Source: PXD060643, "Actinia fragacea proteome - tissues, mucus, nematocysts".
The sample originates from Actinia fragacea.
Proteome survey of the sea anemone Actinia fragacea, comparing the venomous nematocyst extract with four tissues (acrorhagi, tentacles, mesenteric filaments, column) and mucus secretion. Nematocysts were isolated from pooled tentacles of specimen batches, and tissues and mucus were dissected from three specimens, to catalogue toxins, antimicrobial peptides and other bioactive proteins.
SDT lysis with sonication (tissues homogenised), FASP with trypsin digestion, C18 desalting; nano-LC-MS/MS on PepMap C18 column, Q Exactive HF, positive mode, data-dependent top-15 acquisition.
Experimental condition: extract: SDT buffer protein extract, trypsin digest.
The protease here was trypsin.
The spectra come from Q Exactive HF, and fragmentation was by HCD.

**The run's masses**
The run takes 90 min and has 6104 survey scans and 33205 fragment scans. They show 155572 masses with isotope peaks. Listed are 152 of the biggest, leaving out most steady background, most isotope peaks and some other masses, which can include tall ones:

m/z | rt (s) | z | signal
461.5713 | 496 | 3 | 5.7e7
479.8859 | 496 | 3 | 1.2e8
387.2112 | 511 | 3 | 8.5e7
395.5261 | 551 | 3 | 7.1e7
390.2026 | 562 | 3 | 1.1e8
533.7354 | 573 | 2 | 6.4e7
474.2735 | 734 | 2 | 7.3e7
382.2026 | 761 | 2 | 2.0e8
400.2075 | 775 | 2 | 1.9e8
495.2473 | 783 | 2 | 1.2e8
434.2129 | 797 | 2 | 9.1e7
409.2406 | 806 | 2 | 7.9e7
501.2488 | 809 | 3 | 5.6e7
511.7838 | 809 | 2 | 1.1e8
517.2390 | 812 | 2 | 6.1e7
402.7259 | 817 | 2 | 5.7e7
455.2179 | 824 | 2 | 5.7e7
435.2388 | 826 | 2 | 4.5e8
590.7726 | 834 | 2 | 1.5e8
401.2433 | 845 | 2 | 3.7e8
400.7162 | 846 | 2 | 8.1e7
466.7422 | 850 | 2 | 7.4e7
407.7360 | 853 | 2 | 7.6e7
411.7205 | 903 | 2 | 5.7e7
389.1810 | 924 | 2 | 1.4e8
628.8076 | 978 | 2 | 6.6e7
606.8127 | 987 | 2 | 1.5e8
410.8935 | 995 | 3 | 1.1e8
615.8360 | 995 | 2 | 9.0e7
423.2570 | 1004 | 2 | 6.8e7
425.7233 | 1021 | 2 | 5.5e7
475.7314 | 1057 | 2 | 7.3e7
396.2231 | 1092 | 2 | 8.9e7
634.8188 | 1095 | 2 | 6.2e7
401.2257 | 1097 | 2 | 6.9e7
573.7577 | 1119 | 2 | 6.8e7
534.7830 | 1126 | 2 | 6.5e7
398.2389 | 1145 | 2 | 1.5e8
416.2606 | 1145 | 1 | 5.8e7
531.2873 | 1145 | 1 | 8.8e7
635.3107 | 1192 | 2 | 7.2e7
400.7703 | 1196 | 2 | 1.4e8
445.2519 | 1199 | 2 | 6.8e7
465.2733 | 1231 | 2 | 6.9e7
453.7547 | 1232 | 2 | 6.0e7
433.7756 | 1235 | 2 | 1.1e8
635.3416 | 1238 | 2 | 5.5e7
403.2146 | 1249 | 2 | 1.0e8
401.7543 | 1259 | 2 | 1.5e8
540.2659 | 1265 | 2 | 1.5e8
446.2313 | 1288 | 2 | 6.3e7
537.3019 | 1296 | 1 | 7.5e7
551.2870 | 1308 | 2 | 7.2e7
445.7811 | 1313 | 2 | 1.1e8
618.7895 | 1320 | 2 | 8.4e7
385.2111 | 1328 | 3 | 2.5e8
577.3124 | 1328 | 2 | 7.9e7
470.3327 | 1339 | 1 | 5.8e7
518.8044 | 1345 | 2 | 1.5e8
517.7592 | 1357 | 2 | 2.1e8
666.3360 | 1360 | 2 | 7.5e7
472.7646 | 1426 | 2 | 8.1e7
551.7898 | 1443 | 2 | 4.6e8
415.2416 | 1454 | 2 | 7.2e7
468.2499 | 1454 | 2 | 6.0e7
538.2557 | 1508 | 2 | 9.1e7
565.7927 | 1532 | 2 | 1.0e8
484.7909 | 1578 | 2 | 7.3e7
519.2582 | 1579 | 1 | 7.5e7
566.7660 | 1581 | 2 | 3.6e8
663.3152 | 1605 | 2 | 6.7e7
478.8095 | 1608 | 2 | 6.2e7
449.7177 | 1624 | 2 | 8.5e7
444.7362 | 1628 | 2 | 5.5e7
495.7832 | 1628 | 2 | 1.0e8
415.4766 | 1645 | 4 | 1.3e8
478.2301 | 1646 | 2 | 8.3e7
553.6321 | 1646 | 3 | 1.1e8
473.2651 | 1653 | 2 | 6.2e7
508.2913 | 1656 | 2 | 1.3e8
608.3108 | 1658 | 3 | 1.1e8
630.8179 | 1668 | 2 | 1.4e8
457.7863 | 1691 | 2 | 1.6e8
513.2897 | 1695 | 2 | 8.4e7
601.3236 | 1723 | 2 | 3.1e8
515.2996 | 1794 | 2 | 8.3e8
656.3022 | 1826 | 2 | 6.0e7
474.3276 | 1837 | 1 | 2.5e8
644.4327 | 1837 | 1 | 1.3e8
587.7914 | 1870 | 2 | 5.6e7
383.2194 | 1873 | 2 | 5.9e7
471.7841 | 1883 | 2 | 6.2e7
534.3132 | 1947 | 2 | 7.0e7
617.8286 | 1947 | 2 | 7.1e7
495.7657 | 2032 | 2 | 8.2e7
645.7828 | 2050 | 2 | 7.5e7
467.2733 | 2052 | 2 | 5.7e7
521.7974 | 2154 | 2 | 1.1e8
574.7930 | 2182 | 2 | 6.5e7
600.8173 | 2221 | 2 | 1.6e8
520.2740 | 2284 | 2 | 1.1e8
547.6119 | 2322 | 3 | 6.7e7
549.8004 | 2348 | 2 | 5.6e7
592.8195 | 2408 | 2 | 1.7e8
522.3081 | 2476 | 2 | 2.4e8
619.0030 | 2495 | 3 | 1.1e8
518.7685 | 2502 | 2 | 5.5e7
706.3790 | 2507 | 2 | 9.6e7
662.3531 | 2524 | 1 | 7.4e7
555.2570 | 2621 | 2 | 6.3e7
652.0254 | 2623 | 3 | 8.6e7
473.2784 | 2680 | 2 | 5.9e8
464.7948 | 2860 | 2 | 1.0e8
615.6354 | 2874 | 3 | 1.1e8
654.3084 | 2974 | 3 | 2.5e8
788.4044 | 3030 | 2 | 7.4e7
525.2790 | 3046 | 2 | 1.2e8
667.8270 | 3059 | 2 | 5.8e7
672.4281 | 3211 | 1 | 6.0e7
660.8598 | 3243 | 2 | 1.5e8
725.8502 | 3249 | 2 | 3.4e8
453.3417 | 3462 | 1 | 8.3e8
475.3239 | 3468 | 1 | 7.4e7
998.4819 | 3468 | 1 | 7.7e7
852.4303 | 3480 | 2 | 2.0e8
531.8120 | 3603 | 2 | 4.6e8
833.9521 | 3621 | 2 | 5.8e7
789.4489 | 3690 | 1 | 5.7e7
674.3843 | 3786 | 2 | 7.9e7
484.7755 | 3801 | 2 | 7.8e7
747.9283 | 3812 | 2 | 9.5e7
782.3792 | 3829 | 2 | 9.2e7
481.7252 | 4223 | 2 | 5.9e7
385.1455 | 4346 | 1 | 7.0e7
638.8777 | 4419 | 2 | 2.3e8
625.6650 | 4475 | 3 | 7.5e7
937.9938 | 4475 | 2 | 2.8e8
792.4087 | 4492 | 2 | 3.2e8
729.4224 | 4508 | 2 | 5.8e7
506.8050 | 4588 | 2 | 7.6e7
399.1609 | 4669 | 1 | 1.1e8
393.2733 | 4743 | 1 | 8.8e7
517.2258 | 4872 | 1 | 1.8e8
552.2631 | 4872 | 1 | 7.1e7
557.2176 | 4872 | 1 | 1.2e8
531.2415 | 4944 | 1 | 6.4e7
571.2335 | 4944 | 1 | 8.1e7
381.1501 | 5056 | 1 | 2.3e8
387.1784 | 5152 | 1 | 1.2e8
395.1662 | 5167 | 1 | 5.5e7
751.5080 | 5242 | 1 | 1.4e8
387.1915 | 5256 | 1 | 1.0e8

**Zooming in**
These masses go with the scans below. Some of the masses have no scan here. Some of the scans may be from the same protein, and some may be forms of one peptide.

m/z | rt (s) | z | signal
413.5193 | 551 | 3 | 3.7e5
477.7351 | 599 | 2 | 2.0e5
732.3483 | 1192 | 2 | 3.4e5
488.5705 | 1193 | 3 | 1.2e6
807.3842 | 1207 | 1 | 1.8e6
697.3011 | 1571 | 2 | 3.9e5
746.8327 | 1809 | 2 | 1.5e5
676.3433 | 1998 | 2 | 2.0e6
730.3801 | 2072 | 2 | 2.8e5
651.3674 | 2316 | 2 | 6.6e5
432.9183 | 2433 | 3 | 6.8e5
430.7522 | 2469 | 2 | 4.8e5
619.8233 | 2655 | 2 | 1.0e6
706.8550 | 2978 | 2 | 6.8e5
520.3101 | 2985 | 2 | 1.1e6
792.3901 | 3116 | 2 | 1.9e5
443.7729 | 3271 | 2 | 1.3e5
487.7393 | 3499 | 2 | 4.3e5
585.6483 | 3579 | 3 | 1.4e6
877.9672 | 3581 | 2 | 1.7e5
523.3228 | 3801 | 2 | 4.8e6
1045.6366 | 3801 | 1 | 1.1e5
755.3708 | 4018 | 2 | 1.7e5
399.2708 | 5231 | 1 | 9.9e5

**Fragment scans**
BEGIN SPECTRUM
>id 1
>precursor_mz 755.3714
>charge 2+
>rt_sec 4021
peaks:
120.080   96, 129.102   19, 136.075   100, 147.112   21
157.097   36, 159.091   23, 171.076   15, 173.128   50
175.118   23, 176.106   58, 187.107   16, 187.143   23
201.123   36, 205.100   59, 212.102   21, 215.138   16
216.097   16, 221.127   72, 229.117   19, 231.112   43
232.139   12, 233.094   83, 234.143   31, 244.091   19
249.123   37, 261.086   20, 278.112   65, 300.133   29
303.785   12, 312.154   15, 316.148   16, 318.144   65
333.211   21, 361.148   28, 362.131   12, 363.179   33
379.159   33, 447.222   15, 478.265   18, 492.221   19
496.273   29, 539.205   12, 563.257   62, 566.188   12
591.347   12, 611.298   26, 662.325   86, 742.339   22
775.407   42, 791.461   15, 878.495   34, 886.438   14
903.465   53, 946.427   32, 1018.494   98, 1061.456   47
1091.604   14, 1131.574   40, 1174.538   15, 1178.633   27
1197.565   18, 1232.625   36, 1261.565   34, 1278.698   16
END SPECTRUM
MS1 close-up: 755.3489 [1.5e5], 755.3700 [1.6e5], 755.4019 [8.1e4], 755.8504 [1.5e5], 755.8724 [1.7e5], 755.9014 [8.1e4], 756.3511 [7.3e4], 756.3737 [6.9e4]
Peptide call: YNTLDQIVAEMGR, 0.99
From: Carboxypeptidase B-like (LOC116293336, A0A6P8HVA7, Actinia tenebrosa)
Marked peaks: 175.12 y1 +R, 232.14 y2 +G, 363.18 y3 +M, 492.22 y4 +E, 563.26 y5 +A, 662.33 y6 +V, 775.41 y7 +I, 903.47 y8 +Q, 1018.49 y9 +D, 1131.57 y10 +L, 1232.63 y11 +T, 278.11 b2 +YN, 379.16 b3 +T, 886.44 y8-NH3, 261.09 b2-NH3, 361.15 b3-H2O, 362.13 b3-NH3, 1261.57 b11-NH3, 136.08 imm(Y)

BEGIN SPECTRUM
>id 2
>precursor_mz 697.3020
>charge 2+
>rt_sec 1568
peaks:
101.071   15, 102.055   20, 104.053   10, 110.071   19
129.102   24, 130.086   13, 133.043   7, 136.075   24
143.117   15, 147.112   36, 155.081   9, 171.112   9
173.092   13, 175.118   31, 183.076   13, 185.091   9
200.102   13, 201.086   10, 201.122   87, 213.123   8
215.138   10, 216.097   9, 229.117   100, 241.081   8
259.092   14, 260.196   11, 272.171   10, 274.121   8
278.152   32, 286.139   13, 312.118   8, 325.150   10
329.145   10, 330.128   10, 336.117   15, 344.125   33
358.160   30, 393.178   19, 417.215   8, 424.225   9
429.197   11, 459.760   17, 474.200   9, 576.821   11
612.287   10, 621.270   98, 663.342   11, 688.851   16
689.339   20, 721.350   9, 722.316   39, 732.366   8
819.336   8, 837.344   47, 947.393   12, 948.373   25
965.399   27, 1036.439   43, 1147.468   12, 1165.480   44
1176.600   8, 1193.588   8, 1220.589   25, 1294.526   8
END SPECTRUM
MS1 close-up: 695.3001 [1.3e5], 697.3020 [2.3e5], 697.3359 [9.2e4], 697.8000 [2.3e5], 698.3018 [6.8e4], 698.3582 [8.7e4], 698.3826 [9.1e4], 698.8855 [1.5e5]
Peptide call: VEEAQDTPMDMK, 0.99
From: NADH-ubiquinone oxidoreductase subunit 8-like (LOC116290328, A0A6P8HC32, Actinia tenebrosa)
Marked peaks: 147.11 y1 +K, 278.15 y2 +M, 393.18 y3 +D, 621.27 y5 +PM, 722.32 y6 +T, 837.34 y7 +D, 965.40 y8 +Q, 1036.44 y9 +A, 1165.48 y10 +E, 1294.53 y11 +E, 229.12 b2 +VE, 358.16 b3 +E, 429.20 b4 +A, 129.10 y1-H2O, 130.09 y1-NH3, 819.34 y7-H2O, 947.39 y8-H2O, 948.37 y8-NH3, 474.20 y8-H2O++, 1147.47 y10-H2O, 201.12 a2, 173.09 int. EA-CO, 183.08 int. EA-H2O, 200.10 int. AQ, 201.09 int. EA, 241.08 int. EE-H2O, 259.09 int. EE, 312.12 int. EEA-H2O, 329.15 int. EAQ, 330.13 int. EEA, 344.13 int. PMD, 101.07 imm(Q), 102.06 imm(E), 104.05 imm(M)

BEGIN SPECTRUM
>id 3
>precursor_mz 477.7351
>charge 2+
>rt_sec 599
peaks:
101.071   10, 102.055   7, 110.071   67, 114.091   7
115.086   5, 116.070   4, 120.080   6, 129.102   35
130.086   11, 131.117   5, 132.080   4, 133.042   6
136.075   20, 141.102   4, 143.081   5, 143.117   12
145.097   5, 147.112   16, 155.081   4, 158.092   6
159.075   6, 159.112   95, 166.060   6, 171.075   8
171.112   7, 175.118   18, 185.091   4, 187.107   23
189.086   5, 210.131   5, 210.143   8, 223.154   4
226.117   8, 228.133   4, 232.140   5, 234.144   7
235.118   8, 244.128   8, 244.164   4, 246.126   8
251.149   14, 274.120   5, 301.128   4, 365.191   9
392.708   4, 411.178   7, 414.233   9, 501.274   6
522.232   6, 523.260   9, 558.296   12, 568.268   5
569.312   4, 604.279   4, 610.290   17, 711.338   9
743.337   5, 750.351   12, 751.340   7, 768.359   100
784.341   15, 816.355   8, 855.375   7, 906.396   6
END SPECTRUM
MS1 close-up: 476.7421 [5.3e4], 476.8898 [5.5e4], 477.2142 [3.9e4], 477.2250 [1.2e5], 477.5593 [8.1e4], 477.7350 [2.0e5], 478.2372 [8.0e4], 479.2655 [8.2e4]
Peptide call: SVGTSYQGR, 0.99
From: Carboxypeptidase B-like (LOC116293336, A0A6P8HVA7, Actinia tenebrosa)
Marked peaks: 175.12 y1 +R, 232.14 y2 +G, 523.26 y4 +YQ, 610.29 y5 +S, 711.34 y6 +T, 768.36 y7 +G, 187.11 b2 +SV, 244.13 b3 +G, 158.09 y1-NH3, 750.35 y7-H2O, 751.34 y7-NH3, 226.12 b3-H2O, 159.11 a2, 159.08 int. GT, 171.08 int. TS-H2O, 189.09 int. TS, 101.07 imm(Q), 136.08 imm(Y)

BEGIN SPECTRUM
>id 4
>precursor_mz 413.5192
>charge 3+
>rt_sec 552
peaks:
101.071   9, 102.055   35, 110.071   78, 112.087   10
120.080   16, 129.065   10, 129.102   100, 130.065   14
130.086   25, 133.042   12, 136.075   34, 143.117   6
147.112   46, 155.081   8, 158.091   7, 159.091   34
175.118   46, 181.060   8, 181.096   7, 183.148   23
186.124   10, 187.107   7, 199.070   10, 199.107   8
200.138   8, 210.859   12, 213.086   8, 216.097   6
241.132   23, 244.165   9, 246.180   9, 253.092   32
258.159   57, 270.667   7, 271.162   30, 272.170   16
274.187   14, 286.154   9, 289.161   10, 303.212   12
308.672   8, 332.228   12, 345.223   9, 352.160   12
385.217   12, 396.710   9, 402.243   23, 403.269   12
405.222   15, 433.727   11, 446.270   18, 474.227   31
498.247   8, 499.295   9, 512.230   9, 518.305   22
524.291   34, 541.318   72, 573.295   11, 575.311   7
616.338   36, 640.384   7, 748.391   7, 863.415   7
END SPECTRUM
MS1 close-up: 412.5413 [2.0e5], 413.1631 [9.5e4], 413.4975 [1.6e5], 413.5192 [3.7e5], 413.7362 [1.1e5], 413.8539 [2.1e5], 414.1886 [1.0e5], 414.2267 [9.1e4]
Peptide call: TNC(+57.02)DTEWGKK, 0.90
From: Actin-related protein 2/3 complex subunit (LOC116291185, A0A6P8HNC4, Actinia tenebrosa)
Marked peaks: 147.11 y1 +K, 332.23 y3 +GK, 518.31 y4 +W, 748.39 y6 +TE, 863.42 y7 +D, 512.23 y8++ +C(+57.02), 216.10 b2 +TN, 129.10 y1-H2O, 130.09 y1-NH3, 199.07 b2-NH3, 102.06 imm(E), 133.04 imm(C(cam)), 159.09 imm(W)

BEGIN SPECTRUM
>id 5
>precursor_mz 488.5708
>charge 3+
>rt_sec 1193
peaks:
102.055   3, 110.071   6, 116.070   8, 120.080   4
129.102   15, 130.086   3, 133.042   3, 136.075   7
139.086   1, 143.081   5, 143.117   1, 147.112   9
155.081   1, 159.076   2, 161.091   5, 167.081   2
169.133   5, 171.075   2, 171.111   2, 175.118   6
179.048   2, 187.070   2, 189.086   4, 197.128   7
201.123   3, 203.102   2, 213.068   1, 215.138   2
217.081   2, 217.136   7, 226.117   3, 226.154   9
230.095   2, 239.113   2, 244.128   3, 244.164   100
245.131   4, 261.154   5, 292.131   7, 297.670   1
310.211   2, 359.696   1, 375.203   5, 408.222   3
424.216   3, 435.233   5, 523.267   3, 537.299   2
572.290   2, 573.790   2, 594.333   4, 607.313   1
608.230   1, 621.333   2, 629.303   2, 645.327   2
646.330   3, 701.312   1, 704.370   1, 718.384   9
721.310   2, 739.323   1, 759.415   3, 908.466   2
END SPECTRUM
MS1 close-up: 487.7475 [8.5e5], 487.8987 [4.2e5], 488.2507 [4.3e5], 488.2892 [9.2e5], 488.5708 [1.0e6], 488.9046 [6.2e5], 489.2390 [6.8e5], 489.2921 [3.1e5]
Peptide call: STETHEELLYNK, 0.99
From: NADH-ubiquinone oxidoreductase subunit 8-like (LOC116290328, A0A6P8HC32, Actinia tenebrosa)
Marked peaks: 147.11 y1 +K, 261.15 y2 +N, 424.22 y3 +Y, 537.30 y4 +L, 908.47 y7 +EEL, 523.27 y8++ +H, 573.79 y9++ +T, 189.09 b2 +ST, 129.10 y1-H2O, 130.09 y1-NH3, 244.13 y2-NH3, 629.30 y10-H2O++, 171.08 b2-H2O, 161.09 a2, 102.06 imm(E), 110.07 imm(H), 136.08 imm(Y)

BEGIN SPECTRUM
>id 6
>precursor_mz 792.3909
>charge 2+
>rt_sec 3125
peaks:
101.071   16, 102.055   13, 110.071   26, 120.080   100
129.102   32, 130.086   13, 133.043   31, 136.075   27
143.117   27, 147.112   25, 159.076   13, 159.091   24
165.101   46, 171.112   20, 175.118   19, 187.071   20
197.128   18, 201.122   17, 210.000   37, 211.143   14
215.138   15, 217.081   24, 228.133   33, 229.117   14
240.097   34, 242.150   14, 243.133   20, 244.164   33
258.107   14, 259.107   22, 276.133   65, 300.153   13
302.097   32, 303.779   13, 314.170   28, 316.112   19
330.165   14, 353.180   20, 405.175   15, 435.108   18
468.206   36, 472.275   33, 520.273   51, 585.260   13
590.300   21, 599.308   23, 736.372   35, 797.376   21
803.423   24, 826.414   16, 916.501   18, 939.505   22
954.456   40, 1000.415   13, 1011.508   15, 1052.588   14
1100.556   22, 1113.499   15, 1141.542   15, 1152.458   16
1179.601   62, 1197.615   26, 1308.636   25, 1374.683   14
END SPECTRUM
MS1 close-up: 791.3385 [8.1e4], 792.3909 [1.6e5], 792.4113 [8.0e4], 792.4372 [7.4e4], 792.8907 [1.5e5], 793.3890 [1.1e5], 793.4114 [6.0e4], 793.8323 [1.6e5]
Peptide call: FQEPATINYPFEK, 0.99
From: NADH-ubiquinone oxidoreductase subunit 8-like (LOC116290328, A0A6P8HC32, Actinia tenebrosa)
Marked peaks: 147.11 y1 +K, 520.27 y4 +PFE, 797.38 y6 +NY, 1011.51 y8 +TI, 1179.60 y10 +PA, 590.30 y10++, 276.13 b2 +FQ, 405.18 b3 +E, 129.10 y1-H2O, 130.09 y1-NH3, 259.11 b2-NH3, 101.07 imm(Q), 102.06 imm(E), 120.08 imm(F), 136.08 imm(Y)

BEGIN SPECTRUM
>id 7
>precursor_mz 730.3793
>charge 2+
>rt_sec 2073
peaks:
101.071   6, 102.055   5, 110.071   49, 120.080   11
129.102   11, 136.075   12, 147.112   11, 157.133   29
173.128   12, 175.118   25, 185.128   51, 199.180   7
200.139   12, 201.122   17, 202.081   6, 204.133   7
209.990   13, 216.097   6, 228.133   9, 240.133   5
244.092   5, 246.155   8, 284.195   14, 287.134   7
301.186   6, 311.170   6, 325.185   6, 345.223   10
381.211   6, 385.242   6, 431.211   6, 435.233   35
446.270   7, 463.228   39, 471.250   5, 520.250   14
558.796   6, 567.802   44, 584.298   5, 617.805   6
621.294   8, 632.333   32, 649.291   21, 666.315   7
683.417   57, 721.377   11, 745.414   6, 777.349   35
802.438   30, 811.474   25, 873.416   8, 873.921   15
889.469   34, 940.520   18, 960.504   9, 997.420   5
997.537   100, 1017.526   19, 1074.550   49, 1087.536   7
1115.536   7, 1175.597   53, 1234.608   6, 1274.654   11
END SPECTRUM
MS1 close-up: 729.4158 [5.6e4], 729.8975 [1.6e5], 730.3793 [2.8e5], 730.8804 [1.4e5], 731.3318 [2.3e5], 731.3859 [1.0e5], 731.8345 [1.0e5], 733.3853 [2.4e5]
Peptide call: (-17.03)-QTLHGEQPLQVAR, 0.90
From: 26S proteasome regulatory subunit 7 (LOC116293885, A0A6P8HXC7, Actinia tenebrosa)
Marked peaks: 175.12 y1 +R, 246.16 y2 +A, 345.22 y3 +V, 683.42 y6 +PLQ, 811.47 y7 +Q, 940.52 y8 +E, 997.54 y9 +G, 567.80 y10++ +H, 463.23 b4, 520.25 b5 +G, 649.29 b6 +E, 777.35 b7 +Q, 1115.54 b10 +PLQ, 558.80 y10-H2O++, 435.23 a4, 621.29 a6, 721.38 prec-H2O++, 200.14 int. QV-CO, 228.13 int. QV, 101.07 imm(Q), 102.06 imm(E), 110.07 imm(H)

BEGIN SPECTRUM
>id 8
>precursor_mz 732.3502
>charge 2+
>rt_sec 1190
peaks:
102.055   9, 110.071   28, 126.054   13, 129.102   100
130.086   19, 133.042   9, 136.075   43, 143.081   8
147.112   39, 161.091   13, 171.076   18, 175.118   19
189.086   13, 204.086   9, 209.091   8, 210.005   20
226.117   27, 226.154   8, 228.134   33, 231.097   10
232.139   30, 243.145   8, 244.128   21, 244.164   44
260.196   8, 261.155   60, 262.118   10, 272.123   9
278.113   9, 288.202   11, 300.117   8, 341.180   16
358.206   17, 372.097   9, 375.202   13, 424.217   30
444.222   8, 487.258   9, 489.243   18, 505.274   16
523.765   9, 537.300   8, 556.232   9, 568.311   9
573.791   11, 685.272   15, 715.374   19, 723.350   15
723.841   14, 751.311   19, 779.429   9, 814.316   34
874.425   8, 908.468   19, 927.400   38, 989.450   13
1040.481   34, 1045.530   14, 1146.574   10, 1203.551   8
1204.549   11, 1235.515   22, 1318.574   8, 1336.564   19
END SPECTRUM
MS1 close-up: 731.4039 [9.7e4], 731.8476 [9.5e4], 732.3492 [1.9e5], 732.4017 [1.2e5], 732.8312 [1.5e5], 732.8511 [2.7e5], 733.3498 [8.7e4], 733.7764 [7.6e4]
The same neutral mass as scan 5, at another charge and at about the same time. Shared peaks include that scan's b2, y1, y2, y3, y4, y7 and y9++.
Peptide call: STETHEELLYNK, 0.99
From: NADH-ubiquinone oxidoreductase subunit 8-like (LOC116290328, A0A6P8HC32, Actinia tenebrosa)
Marked peaks: 147.11 y1 +K, 261.16 y2 +N, 424.22 y3 +Y, 537.30 y4 +L, 779.43 y6 +EL, 908.47 y7 +E, 1045.53 y8 +H, 1146.57 y9 +T, 573.79 y9++, 189.09 b2 +ST, 556.23 b5 +ETH, 685.27 b6 +E, 814.32 b7 +E, 927.40 b8 +L, 1040.48 b9 +L, 1203.55 b10 +Y, 129.10 y1-H2O, 130.09 y1-NH3, 243.15 y2-H2O, 244.13 y2-NH3, 171.08 b2-H2O, 300.12 b3-H2O, 161.09 a2, 723.35 prec-H2O++, 723.84 prec-NH3++, 231.10 int. TE, 278.11 int. YN, 102.06 imm(E), 110.07 imm(H), 136.08 imm(Y), 1204.55 b10 isotope

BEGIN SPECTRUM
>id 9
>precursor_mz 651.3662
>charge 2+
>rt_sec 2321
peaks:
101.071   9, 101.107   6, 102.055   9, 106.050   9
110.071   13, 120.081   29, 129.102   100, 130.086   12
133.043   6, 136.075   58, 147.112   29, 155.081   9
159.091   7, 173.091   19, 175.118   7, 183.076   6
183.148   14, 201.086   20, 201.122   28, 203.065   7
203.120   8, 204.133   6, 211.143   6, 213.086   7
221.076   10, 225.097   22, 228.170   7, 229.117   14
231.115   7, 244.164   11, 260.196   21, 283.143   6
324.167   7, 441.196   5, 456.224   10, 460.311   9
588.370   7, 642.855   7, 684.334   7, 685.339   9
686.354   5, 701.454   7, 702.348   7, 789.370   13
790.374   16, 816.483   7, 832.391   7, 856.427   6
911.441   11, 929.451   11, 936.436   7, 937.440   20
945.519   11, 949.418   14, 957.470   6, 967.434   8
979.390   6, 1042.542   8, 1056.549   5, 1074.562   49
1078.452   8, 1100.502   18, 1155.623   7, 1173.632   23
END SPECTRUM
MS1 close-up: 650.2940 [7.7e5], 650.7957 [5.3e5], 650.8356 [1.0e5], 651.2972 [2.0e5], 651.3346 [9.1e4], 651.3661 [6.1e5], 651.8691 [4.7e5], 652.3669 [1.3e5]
Peptide call: KVEEDIQSILK, 0.99
From: 26S proteasome regulatory subunit 7 (LOC116293885, A0A6P8HXC7, Actinia tenebrosa)
Marked peaks: 147.11 y1 +K, 260.20 y2 +L, 460.31 y4 +SI, 588.37 y5 +Q, 701.45 y6 +I, 816.48 y7 +D, 945.52 y8 +E, 1074.56 y9 +E, 1173.63 y10 +V, 228.17 b2 +KV, 929.45 b8, 1042.54 b9 +I, 1155.62 b10 +L, 129.10 y1-H2O, 130.09 y1-NH3, 1056.55 y9-H2O, 211.14 b2-NH3, 911.44 b8-H2O, 456.22 b8-H2O++, 101.11 a1, 642.86 prec-NH3++, 101.07 imm(Q), 102.06 imm(E)

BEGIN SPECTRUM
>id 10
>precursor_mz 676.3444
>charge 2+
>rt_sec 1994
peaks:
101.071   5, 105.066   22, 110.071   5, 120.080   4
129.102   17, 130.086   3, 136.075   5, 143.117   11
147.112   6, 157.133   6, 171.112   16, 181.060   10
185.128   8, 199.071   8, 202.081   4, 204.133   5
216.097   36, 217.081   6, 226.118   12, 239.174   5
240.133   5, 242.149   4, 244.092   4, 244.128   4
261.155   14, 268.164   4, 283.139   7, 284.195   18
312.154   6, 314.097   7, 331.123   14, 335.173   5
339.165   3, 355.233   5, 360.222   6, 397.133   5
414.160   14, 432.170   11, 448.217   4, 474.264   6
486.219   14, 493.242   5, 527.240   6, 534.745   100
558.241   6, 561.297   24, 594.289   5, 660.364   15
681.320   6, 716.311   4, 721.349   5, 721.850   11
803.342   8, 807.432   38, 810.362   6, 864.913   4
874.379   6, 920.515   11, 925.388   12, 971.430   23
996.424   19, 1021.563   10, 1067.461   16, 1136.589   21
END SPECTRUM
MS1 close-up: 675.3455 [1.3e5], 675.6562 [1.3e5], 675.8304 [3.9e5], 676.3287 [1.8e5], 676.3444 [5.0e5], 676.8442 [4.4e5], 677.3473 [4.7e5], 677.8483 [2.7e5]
Peptide call: SQDTIFVSNVNK, 0.99
From: RNA-binding protein FUS-like isoform X1 (LOC116288841, A0A6P8H599, Actinia tenebrosa)
Marked peaks: 147.11 y1 +K, 261.16 y2 +N, 360.22 y3 +V, 474.26 y4 +N, 561.30 y5 +S, 660.36 y6 +V, 807.43 y7 +F, 920.52 y8 +I, 1021.56 y9 +T, 1136.59 y10 +D, 216.10 b2 +SQ, 331.12 b3 +D, 432.17 b4 +T, 129.10 y1-H2O, 130.09 y1-NH3, 244.13 y2-NH3, 199.07 b2-NH3, 314.10 b3-NH3, 414.16 b4-H2O, 527.24 b5-H2O, 448.22 int. FVSN, 101.07 imm(Q), 120.08 imm(F)

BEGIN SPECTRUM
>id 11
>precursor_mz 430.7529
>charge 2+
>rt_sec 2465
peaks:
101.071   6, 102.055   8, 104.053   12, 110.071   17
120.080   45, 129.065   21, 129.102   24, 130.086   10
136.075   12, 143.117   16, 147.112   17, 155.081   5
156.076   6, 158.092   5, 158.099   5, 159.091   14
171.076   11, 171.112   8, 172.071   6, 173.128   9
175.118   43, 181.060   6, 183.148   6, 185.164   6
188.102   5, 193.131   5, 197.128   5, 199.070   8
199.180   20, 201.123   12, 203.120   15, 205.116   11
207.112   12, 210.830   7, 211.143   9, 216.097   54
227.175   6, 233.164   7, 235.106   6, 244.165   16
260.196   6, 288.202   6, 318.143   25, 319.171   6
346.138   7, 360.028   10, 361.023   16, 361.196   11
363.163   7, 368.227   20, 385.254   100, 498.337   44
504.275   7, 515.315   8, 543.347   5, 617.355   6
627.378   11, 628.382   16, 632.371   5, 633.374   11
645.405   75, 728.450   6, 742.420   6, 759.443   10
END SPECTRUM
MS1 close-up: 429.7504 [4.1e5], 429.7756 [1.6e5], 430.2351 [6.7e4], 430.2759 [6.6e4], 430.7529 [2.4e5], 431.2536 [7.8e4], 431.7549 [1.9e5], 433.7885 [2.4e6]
Peptide call: TNFLPLR, 0.99
From: Actin-related protein 2/3 complex subunit (LOC116291185, A0A6P8HNC4, Actinia tenebrosa)
Marked peaks: 175.12 y1 +R, 288.20 y2 +L, 385.25 y3 +P, 498.34 y4 +L, 645.41 y5 +F, 759.44 y6 +N, 216.10 b2 +TN, 363.16 b3 +F, 158.09 y1-NH3, 368.23 y3-NH3, 628.38 y5-NH3, 742.42 y6-NH3, 199.07 b2-NH3, 346.14 b3-NH3, 188.10 a2, 183.15 int. LP-CO, 211.14 int. LP, 120.08 imm(F)

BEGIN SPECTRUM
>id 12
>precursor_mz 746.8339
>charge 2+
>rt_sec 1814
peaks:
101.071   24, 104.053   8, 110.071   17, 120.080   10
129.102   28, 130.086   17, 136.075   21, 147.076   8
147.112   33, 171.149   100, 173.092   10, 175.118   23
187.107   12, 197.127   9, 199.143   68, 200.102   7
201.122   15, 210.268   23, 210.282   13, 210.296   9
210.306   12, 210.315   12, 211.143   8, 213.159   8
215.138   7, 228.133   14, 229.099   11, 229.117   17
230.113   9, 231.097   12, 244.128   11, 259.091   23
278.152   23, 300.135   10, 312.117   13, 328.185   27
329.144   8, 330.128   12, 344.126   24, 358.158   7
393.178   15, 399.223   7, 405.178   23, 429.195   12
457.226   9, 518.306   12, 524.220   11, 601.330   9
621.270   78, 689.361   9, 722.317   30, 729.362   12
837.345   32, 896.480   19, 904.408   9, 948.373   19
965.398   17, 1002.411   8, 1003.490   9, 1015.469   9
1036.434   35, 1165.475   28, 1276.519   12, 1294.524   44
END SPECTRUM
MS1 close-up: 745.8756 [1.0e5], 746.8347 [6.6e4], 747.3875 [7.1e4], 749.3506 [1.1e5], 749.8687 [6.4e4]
Relative to scan 2, this peptide measures about 99.06 Da heavier. The peaks in common include scan 2's y3, y5, y6, y7, y8, y9, y10 and y11. Shifted by that mass: that scan's b2 to 328.19 (b3 here), b3 to 457.23 (b4 here).
Peptide call: VVEEAQDTPMDMK, 0.99
From: NADH-ubiquinone oxidoreductase subunit 8-like (LOC116290328, A0A6P8HC32, Actinia tenebrosa)
Marked peaks: 147.11 y1 +K, 278.15 y2 +M, 393.18 y3 +D, 524.22 y4 +M, 621.27 y5 +P, 722.32 y6 +T, 837.35 y7 +D, 965.40 y8 +Q, 1036.43 y9 +A, 1165.48 y10 +E, 1294.52 y11 +E, 199.14 b2 +VV, 328.19 b3 +E, 457.23 b4 +E, 129.10 y1-H2O, 130.09 y1-NH3, 948.37 y8-NH3, 1276.52 y11-H2O, 171.15 a2, 200.10 int. AQ, 201.12 int. VE-CO, 229.10 int. PM, 229.12 int. VE, 231.10 int. EE-CO, 259.09 int. EE, 312.12 int. EEA-H2O, 329.14 int. EAQ, 330.13 int. EEA, 344.13 int. PMD, 358.16 int. VEE, 429.20 int. VEEA, 101.07 imm(Q), 104.05 imm(M)

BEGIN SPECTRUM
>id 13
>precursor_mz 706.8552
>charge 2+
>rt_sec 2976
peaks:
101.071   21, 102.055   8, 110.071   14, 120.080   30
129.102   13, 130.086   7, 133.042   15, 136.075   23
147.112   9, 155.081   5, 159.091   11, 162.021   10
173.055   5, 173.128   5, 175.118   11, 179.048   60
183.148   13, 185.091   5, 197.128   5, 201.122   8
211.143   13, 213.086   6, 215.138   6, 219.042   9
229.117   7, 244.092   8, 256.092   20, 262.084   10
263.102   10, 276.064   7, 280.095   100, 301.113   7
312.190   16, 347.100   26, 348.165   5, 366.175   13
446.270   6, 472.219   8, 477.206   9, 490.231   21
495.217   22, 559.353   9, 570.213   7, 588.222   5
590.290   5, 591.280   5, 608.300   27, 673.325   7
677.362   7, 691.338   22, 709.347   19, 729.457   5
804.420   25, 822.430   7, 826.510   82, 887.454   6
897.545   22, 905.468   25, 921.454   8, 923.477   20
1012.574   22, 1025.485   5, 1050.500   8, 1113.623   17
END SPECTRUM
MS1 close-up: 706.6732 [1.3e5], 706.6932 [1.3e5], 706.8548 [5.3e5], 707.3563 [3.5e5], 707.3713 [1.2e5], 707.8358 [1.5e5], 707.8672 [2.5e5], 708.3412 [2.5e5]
Peptide call: EVHELTITPITC(+57.02), 0.99
From: Actin-related protein 2/3 complex subunit (LOC116291185, A0A6P8HNC4, Actinia tenebrosa)
Marked peaks: 179.05 y1 +C(+57.02), 280.10 y2 +T, 490.23 y4 +PI, 591.28 y5 +T, 229.12 b2 +EV, 366.18 b3 +H, 495.22 b4 +E, 608.30 b5 +L, 709.35 b6 +T, 822.43 b7 +I, 923.48 b8 +T, 262.08 y2-H2O, 472.22 y4-H2O, 348.17 b3-H2O, 477.21 b4-H2O, 590.29 b5-H2O, 691.34 b6-H2O, 804.42 b7-H2O, 905.47 b8-H2O, 102.06 a1, 201.12 a2, 183.15 int. PI-CO, 197.13 int. LT-H2O, 211.14 int. PI, 215.14 int. LT, 312.19 int. ITP, 110.07 imm(H), 133.04 imm(C(cam))

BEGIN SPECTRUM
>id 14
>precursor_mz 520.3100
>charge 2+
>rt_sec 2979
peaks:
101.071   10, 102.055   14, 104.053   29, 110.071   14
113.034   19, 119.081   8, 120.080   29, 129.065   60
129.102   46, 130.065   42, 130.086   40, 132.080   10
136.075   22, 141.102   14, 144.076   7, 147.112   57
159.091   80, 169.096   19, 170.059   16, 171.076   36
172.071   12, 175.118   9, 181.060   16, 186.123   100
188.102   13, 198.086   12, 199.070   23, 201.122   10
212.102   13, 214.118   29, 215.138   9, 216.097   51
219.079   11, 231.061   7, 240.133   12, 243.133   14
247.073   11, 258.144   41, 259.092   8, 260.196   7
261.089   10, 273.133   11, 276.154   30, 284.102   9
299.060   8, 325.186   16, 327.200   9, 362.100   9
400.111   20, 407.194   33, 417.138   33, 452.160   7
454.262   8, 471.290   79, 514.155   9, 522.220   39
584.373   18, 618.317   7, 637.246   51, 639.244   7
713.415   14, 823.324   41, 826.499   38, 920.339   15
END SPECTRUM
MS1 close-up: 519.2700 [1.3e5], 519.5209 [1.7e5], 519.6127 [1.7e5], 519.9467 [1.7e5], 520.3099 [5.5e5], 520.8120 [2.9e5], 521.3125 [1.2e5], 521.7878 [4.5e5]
Peptide call: NVLEIPNLK, 0.99
From: Oligosaccharyltransferase complex subunit (LOC116298532, A0A6P8I2X3, Actinia tenebrosa)
Marked peaks: 147.11 y1 +K, 260.20 y2 +L, 471.29 y4 +PN, 584.37 y5 +I, 713.42 y6 +E, 826.50 y7 +L, 214.12 b2 +NV, 327.20 b3 +L, 129.10 y1-H2O, 130.09 y1-NH3, 454.26 y4-NH3, 186.12 a2, 325.19 int. IPN, 102.06 imm(E)

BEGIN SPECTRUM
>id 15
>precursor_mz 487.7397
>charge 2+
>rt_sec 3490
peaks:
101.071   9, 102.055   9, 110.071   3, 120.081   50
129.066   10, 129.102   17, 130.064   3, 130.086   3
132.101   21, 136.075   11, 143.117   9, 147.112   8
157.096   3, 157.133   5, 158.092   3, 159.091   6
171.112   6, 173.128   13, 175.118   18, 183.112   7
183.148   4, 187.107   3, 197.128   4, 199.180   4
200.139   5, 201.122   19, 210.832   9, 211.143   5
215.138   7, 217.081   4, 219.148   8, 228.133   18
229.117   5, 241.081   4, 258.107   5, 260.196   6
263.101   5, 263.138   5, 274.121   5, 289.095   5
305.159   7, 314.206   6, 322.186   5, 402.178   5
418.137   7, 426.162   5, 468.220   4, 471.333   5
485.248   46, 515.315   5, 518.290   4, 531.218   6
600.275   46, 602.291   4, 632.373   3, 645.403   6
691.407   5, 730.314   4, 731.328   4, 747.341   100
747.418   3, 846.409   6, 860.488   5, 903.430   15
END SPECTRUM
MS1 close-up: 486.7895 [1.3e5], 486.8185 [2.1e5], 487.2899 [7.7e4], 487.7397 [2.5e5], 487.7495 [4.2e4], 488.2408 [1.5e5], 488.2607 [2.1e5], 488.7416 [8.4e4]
Peptide call: AGVFDYFR, 0.99
From: Carboxypeptidase B-like (LOC116293336, A0A6P8HVA7, Actinia tenebrosa)
Marked peaks: 175.12 y1 +R, 322.19 y2 +F, 485.25 y3 +Y, 600.28 y4 +D, 747.34 y5 +F, 846.41 y6 +V, 903.43 y7 +G, 129.07 b2 +AG, 228.13 b3 +V, 158.09 y1-NH3, 305.16 y2-NH3, 468.22 y3-NH3, 730.31 y5-NH3, 101.07 a2, 200.14 a3, 129.10 int. GV-CO, 157.10 int. GV, 263.10 int. FD, 426.16 int. FDY, 120.08 imm(F), 136.08 imm(Y)

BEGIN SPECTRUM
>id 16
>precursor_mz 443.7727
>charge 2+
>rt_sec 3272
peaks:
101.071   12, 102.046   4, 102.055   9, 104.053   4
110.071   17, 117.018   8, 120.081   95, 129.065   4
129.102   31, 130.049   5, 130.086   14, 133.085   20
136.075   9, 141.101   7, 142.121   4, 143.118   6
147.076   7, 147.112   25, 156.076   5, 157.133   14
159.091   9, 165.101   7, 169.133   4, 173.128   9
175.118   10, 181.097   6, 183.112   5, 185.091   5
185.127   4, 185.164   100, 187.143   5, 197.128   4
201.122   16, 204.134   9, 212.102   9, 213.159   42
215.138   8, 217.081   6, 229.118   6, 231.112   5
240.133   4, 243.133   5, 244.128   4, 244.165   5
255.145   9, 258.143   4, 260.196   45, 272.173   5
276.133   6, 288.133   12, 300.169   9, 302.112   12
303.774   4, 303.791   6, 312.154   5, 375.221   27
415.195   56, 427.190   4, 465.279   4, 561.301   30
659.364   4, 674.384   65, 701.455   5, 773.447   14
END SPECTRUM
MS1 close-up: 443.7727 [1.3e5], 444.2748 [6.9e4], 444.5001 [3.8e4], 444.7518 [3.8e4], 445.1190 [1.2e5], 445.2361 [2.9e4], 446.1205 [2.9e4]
Peptide call: LVIWDIK, 0.98
From: Actin-related protein 2/3 complex subunit (LOC116291185, A0A6P8HNC4, Actinia tenebrosa)
Marked peaks: 147.11 y1 +K, 260.20 y2 +I, 375.22 y3 +D, 561.30 y4 +W, 674.38 y5 +I, 773.45 y6 +V, 213.16 b2 +LV, 129.10 y1-H2O, 130.09 y1-NH3, 185.16 a2, 201.12 int. DI-CO, 229.12 int. DI, 272.17 int. IW-CO, 300.17 int. IW, 302.11 int. WD, 415.20 int. IWD, 159.09 imm(W)

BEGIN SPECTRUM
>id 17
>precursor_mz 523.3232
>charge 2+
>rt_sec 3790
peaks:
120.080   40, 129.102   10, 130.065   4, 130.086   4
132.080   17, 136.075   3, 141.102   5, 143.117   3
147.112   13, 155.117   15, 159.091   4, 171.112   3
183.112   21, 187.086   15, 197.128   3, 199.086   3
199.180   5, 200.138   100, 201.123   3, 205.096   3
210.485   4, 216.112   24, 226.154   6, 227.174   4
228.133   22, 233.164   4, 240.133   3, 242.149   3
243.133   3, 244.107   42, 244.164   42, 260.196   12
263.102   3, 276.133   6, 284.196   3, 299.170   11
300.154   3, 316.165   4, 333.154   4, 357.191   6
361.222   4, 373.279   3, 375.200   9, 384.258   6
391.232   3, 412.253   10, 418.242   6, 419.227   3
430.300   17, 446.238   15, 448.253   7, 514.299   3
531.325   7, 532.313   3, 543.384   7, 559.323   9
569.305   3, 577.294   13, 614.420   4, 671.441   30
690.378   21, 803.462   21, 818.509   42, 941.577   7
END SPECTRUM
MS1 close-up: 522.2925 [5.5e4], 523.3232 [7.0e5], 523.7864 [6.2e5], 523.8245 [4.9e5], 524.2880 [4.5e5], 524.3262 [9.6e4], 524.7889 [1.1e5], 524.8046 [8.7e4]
Peptide call: NLFGAIGIIK, 0.99
From: RNA-binding protein FUS-like isoform X1 (LOC116288841, A0A6P8H599, Actinia tenebrosa)
Marked peaks: 147.11 y1 +K, 260.20 y2 +I, 373.28 y3 +I, 430.30 y4 +G, 543.38 y5 +I, 614.42 y6 +A, 671.44 y7 +G, 818.51 y8 +F, 228.13 b2 +NL, 375.20 b3 +F, 129.10 y1-H2O, 130.09 y1-NH3, 357.19 b3-H2O, 200.14 a2, 143.12 int. IG-CO, 171.11 int. IG, 199.18 int. II-CO, 205.10 int. FG, 227.17 int. II, 242.15 int. GAI, 276.13 int. FGA, 284.20 int. IGI, 299.17 int. GAIG, 120.08 imm(F)

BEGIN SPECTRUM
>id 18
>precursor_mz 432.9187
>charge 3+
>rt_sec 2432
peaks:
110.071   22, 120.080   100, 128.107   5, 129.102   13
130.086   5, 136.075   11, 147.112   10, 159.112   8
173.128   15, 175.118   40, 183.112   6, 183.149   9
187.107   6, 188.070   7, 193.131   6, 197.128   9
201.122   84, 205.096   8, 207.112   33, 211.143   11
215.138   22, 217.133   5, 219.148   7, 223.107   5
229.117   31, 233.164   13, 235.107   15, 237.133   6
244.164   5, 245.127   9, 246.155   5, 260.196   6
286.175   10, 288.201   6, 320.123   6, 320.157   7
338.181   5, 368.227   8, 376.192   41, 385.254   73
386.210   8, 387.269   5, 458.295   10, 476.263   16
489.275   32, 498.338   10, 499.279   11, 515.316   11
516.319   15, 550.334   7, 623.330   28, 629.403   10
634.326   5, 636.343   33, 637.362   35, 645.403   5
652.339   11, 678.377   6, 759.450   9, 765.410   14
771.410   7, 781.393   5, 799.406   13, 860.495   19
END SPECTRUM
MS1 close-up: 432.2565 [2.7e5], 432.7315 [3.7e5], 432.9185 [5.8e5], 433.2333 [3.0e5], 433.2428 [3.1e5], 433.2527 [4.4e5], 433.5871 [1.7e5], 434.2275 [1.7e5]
Compared with scan 11, the neutral mass is about 436.24 Da heavier. Recurring here: scan 11's y1, y2, y3, y4, y5 and y6. Moved by the same mass: that scan's b2 to 652.34 (b6 here), b3 to 799.41 (b7 here).
Peptide call: VTVHTNFLPLR, 0.99
From: Actin-related protein 2/3 complex subunit (LOC116291185, A0A6P8HNC4, Actinia tenebrosa)
Marked peaks: 175.12 y1 +R, 288.20 y2 +L, 385.25 y3 +P, 193.13 y3++, 498.34 y4 +L, 645.40 y5 +F, 759.45 y6 +N, 860.50 y7 +T, 499.28 y8++ +H, 201.12 b2 +VT, 652.34 b6, 799.41 b7 +F, 368.23 y3-NH3, 183.11 b2-H2O, 634.33 b6-H2O, 781.39 b7-H2O, 173.13 a2, 771.41 a7, 183.15 int. LP-CO, 211.14 int. LP, 237.13 int. VH, 338.18 int. TVH, 110.07 imm(H), 120.08 imm(F)

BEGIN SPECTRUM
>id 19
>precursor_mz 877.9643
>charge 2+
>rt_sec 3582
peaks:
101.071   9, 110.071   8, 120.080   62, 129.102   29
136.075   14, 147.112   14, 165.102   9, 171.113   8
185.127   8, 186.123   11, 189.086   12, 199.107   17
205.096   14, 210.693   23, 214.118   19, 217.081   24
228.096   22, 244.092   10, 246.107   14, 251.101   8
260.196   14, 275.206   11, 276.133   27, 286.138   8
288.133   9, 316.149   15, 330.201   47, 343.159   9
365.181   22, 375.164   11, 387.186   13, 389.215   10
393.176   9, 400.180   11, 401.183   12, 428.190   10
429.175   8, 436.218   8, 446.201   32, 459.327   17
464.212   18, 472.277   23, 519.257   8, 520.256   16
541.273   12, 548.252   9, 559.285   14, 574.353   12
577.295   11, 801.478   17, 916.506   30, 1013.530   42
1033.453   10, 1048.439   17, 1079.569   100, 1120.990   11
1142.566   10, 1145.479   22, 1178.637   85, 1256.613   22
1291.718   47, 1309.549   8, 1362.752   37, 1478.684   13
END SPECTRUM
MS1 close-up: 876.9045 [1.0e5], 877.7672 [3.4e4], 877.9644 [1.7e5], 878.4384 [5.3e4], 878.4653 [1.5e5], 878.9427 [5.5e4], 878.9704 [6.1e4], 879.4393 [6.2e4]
Peptide call: STGFALVYDNLDALKK, 0.99
From: 40S ribosomal protein S24 (LOC116302886, A0A6P8IMU6, Actinia tenebrosa)
Marked peaks: 147.11 y1 +K, 275.21 y2 +K, 459.33 y4 +AL, 574.35 y5 +D, 801.48 y7 +NL, 916.51 y8 +D, 1079.57 y9 +Y, 1178.64 y10 +V, 1291.72 y11 +L, 1362.75 y12 +A, 189.09 b2 +ST, 246.11 b3 +G, 393.18 b4 +F, 464.21 b5 +A, 577.30 b6 +L, 129.10 y1-H2O, 228.10 b3-H2O, 375.16 b4-H2O, 446.20 b5-H2O, 559.29 b6-H2O, 365.18 a4, 436.22 a5, 185.13 int. AL, 205.10 int. GF, 276.13 int. GFA, 343.16 int. DNL, 389.22 int. GFAL, 120.08 imm(F), 136.08 imm(Y)

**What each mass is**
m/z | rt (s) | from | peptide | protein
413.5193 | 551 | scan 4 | TNC(+57.02)DTEWGKK | Actin-related protein 2/3 complex subunit (A0A6P8HNC4)
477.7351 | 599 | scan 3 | SVGTSYQGR | Carboxypeptidase B-like (A0A6P8HVA7)
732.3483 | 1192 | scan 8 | STETHEELLYNK | NADH-ubiquinone oxidoreductase subunit 8-like (A0A6P8HC32)
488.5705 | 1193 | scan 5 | STETHEELLYNK | NADH-ubiquinone oxidoreductase subunit 8-like (A0A6P8HC32)
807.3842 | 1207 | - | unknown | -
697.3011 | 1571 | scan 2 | VEEAQDTPMDMK | NADH-ubiquinone oxidoreductase subunit 8-like (A0A6P8HC32)
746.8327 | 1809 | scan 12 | VVEEAQDTPMDMK | NADH-ubiquinone oxidoreductase subunit 8-like (A0A6P8HC32)
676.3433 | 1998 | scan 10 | SQDTIFVSNVNK | RNA-binding protein FUS-like isoform X1 (A0A6P8H599)
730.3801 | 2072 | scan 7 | (-17.03)-QTLHGEQPLQVAR | 26S proteasome regulatory subunit 7 (A0A6P8HXC7)
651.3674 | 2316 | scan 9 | KVEEDIQSILK | 26S proteasome regulatory subunit 7 (A0A6P8HXC7)
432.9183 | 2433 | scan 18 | VTVHTNFLPLR | Actin-related protein 2/3 complex subunit (A0A6P8HNC4)
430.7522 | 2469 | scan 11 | TNFLPLR | Actin-related protein 2/3 complex subunit (A0A6P8HNC4)
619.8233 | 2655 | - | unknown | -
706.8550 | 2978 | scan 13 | EVHELTITPITC(+57.02) | Actin-related protein 2/3 complex subunit (A0A6P8HNC4)
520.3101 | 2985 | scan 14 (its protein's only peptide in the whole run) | NVLEIPNLK | Oligosaccharyltransferase complex subunit (A0A6P8I2X3) (rests on one peptide)
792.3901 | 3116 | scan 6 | FQEPATINYPFEK | NADH-ubiquinone oxidoreductase subunit 8-like (A0A6P8HC32)
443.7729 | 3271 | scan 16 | LVIWDIK | Actin-related protein 2/3 complex subunit (A0A6P8HNC4)
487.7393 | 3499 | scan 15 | AGVFDYFR | Carboxypeptidase B-like (A0A6P8HVA7)
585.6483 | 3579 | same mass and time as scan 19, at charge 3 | STGFALVYDNLDALKK | 40S ribosomal protein S24 (A0A6P8IMU6)
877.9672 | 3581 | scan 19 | STGFALVYDNLDALKK | 40S ribosomal protein S24 (A0A6P8IMU6)
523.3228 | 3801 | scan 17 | NLFGAIGIIK | RNA-binding protein FUS-like isoform X1 (A0A6P8H599)
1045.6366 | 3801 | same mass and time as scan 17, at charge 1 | NLFGAIGIIK | RNA-binding protein FUS-like isoform X1 (A0A6P8H599)
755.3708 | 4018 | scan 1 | YNTLDQIVAEMGR | Carboxypeptidase B-like (A0A6P8HVA7)
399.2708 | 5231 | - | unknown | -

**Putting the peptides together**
- Scans 1, 3 and 15: 3 peptides of Carboxypeptidase B-like (LOC116293336, A0A6P8HVA7, Actinia tenebrosa). These scans cover residues 106-126 and 139-147 of its 409 residues.
- Scans 2, 5, 6, 8 and 12: 4 peptides of NADH-ubiquinone oxidoreductase subunit 8-like (LOC116290328, A0A6P8HC32, Actinia tenebrosa). These scans cover residues 36-48, 75-87 and 173-184 of its 209 residues.
- Scans 4, 11, 13, 16 and 18: 5 peptides of Actin-related protein 2/3 complex subunit (LOC116291185, A0A6P8HNC4, Actinia tenebrosa). These scans cover residues 5-16, 183-192, 243-253 and 358-364 of its 376 residues.
- Scans 7 and 9: 2 peptides of 26S proteasome regulatory subunit 7 (LOC116293885, A0A6P8HXC7, Actinia tenebrosa). These scans cover residues 48-58 and 86-98 of its 434 residues.
- Scans 10 and 17: 2 peptides of RNA-binding protein FUS-like isoform X1 (LOC116288841, A0A6P8H599, Actinia tenebrosa). These scans cover residues 202-213 and 222-231 of its 425 residues.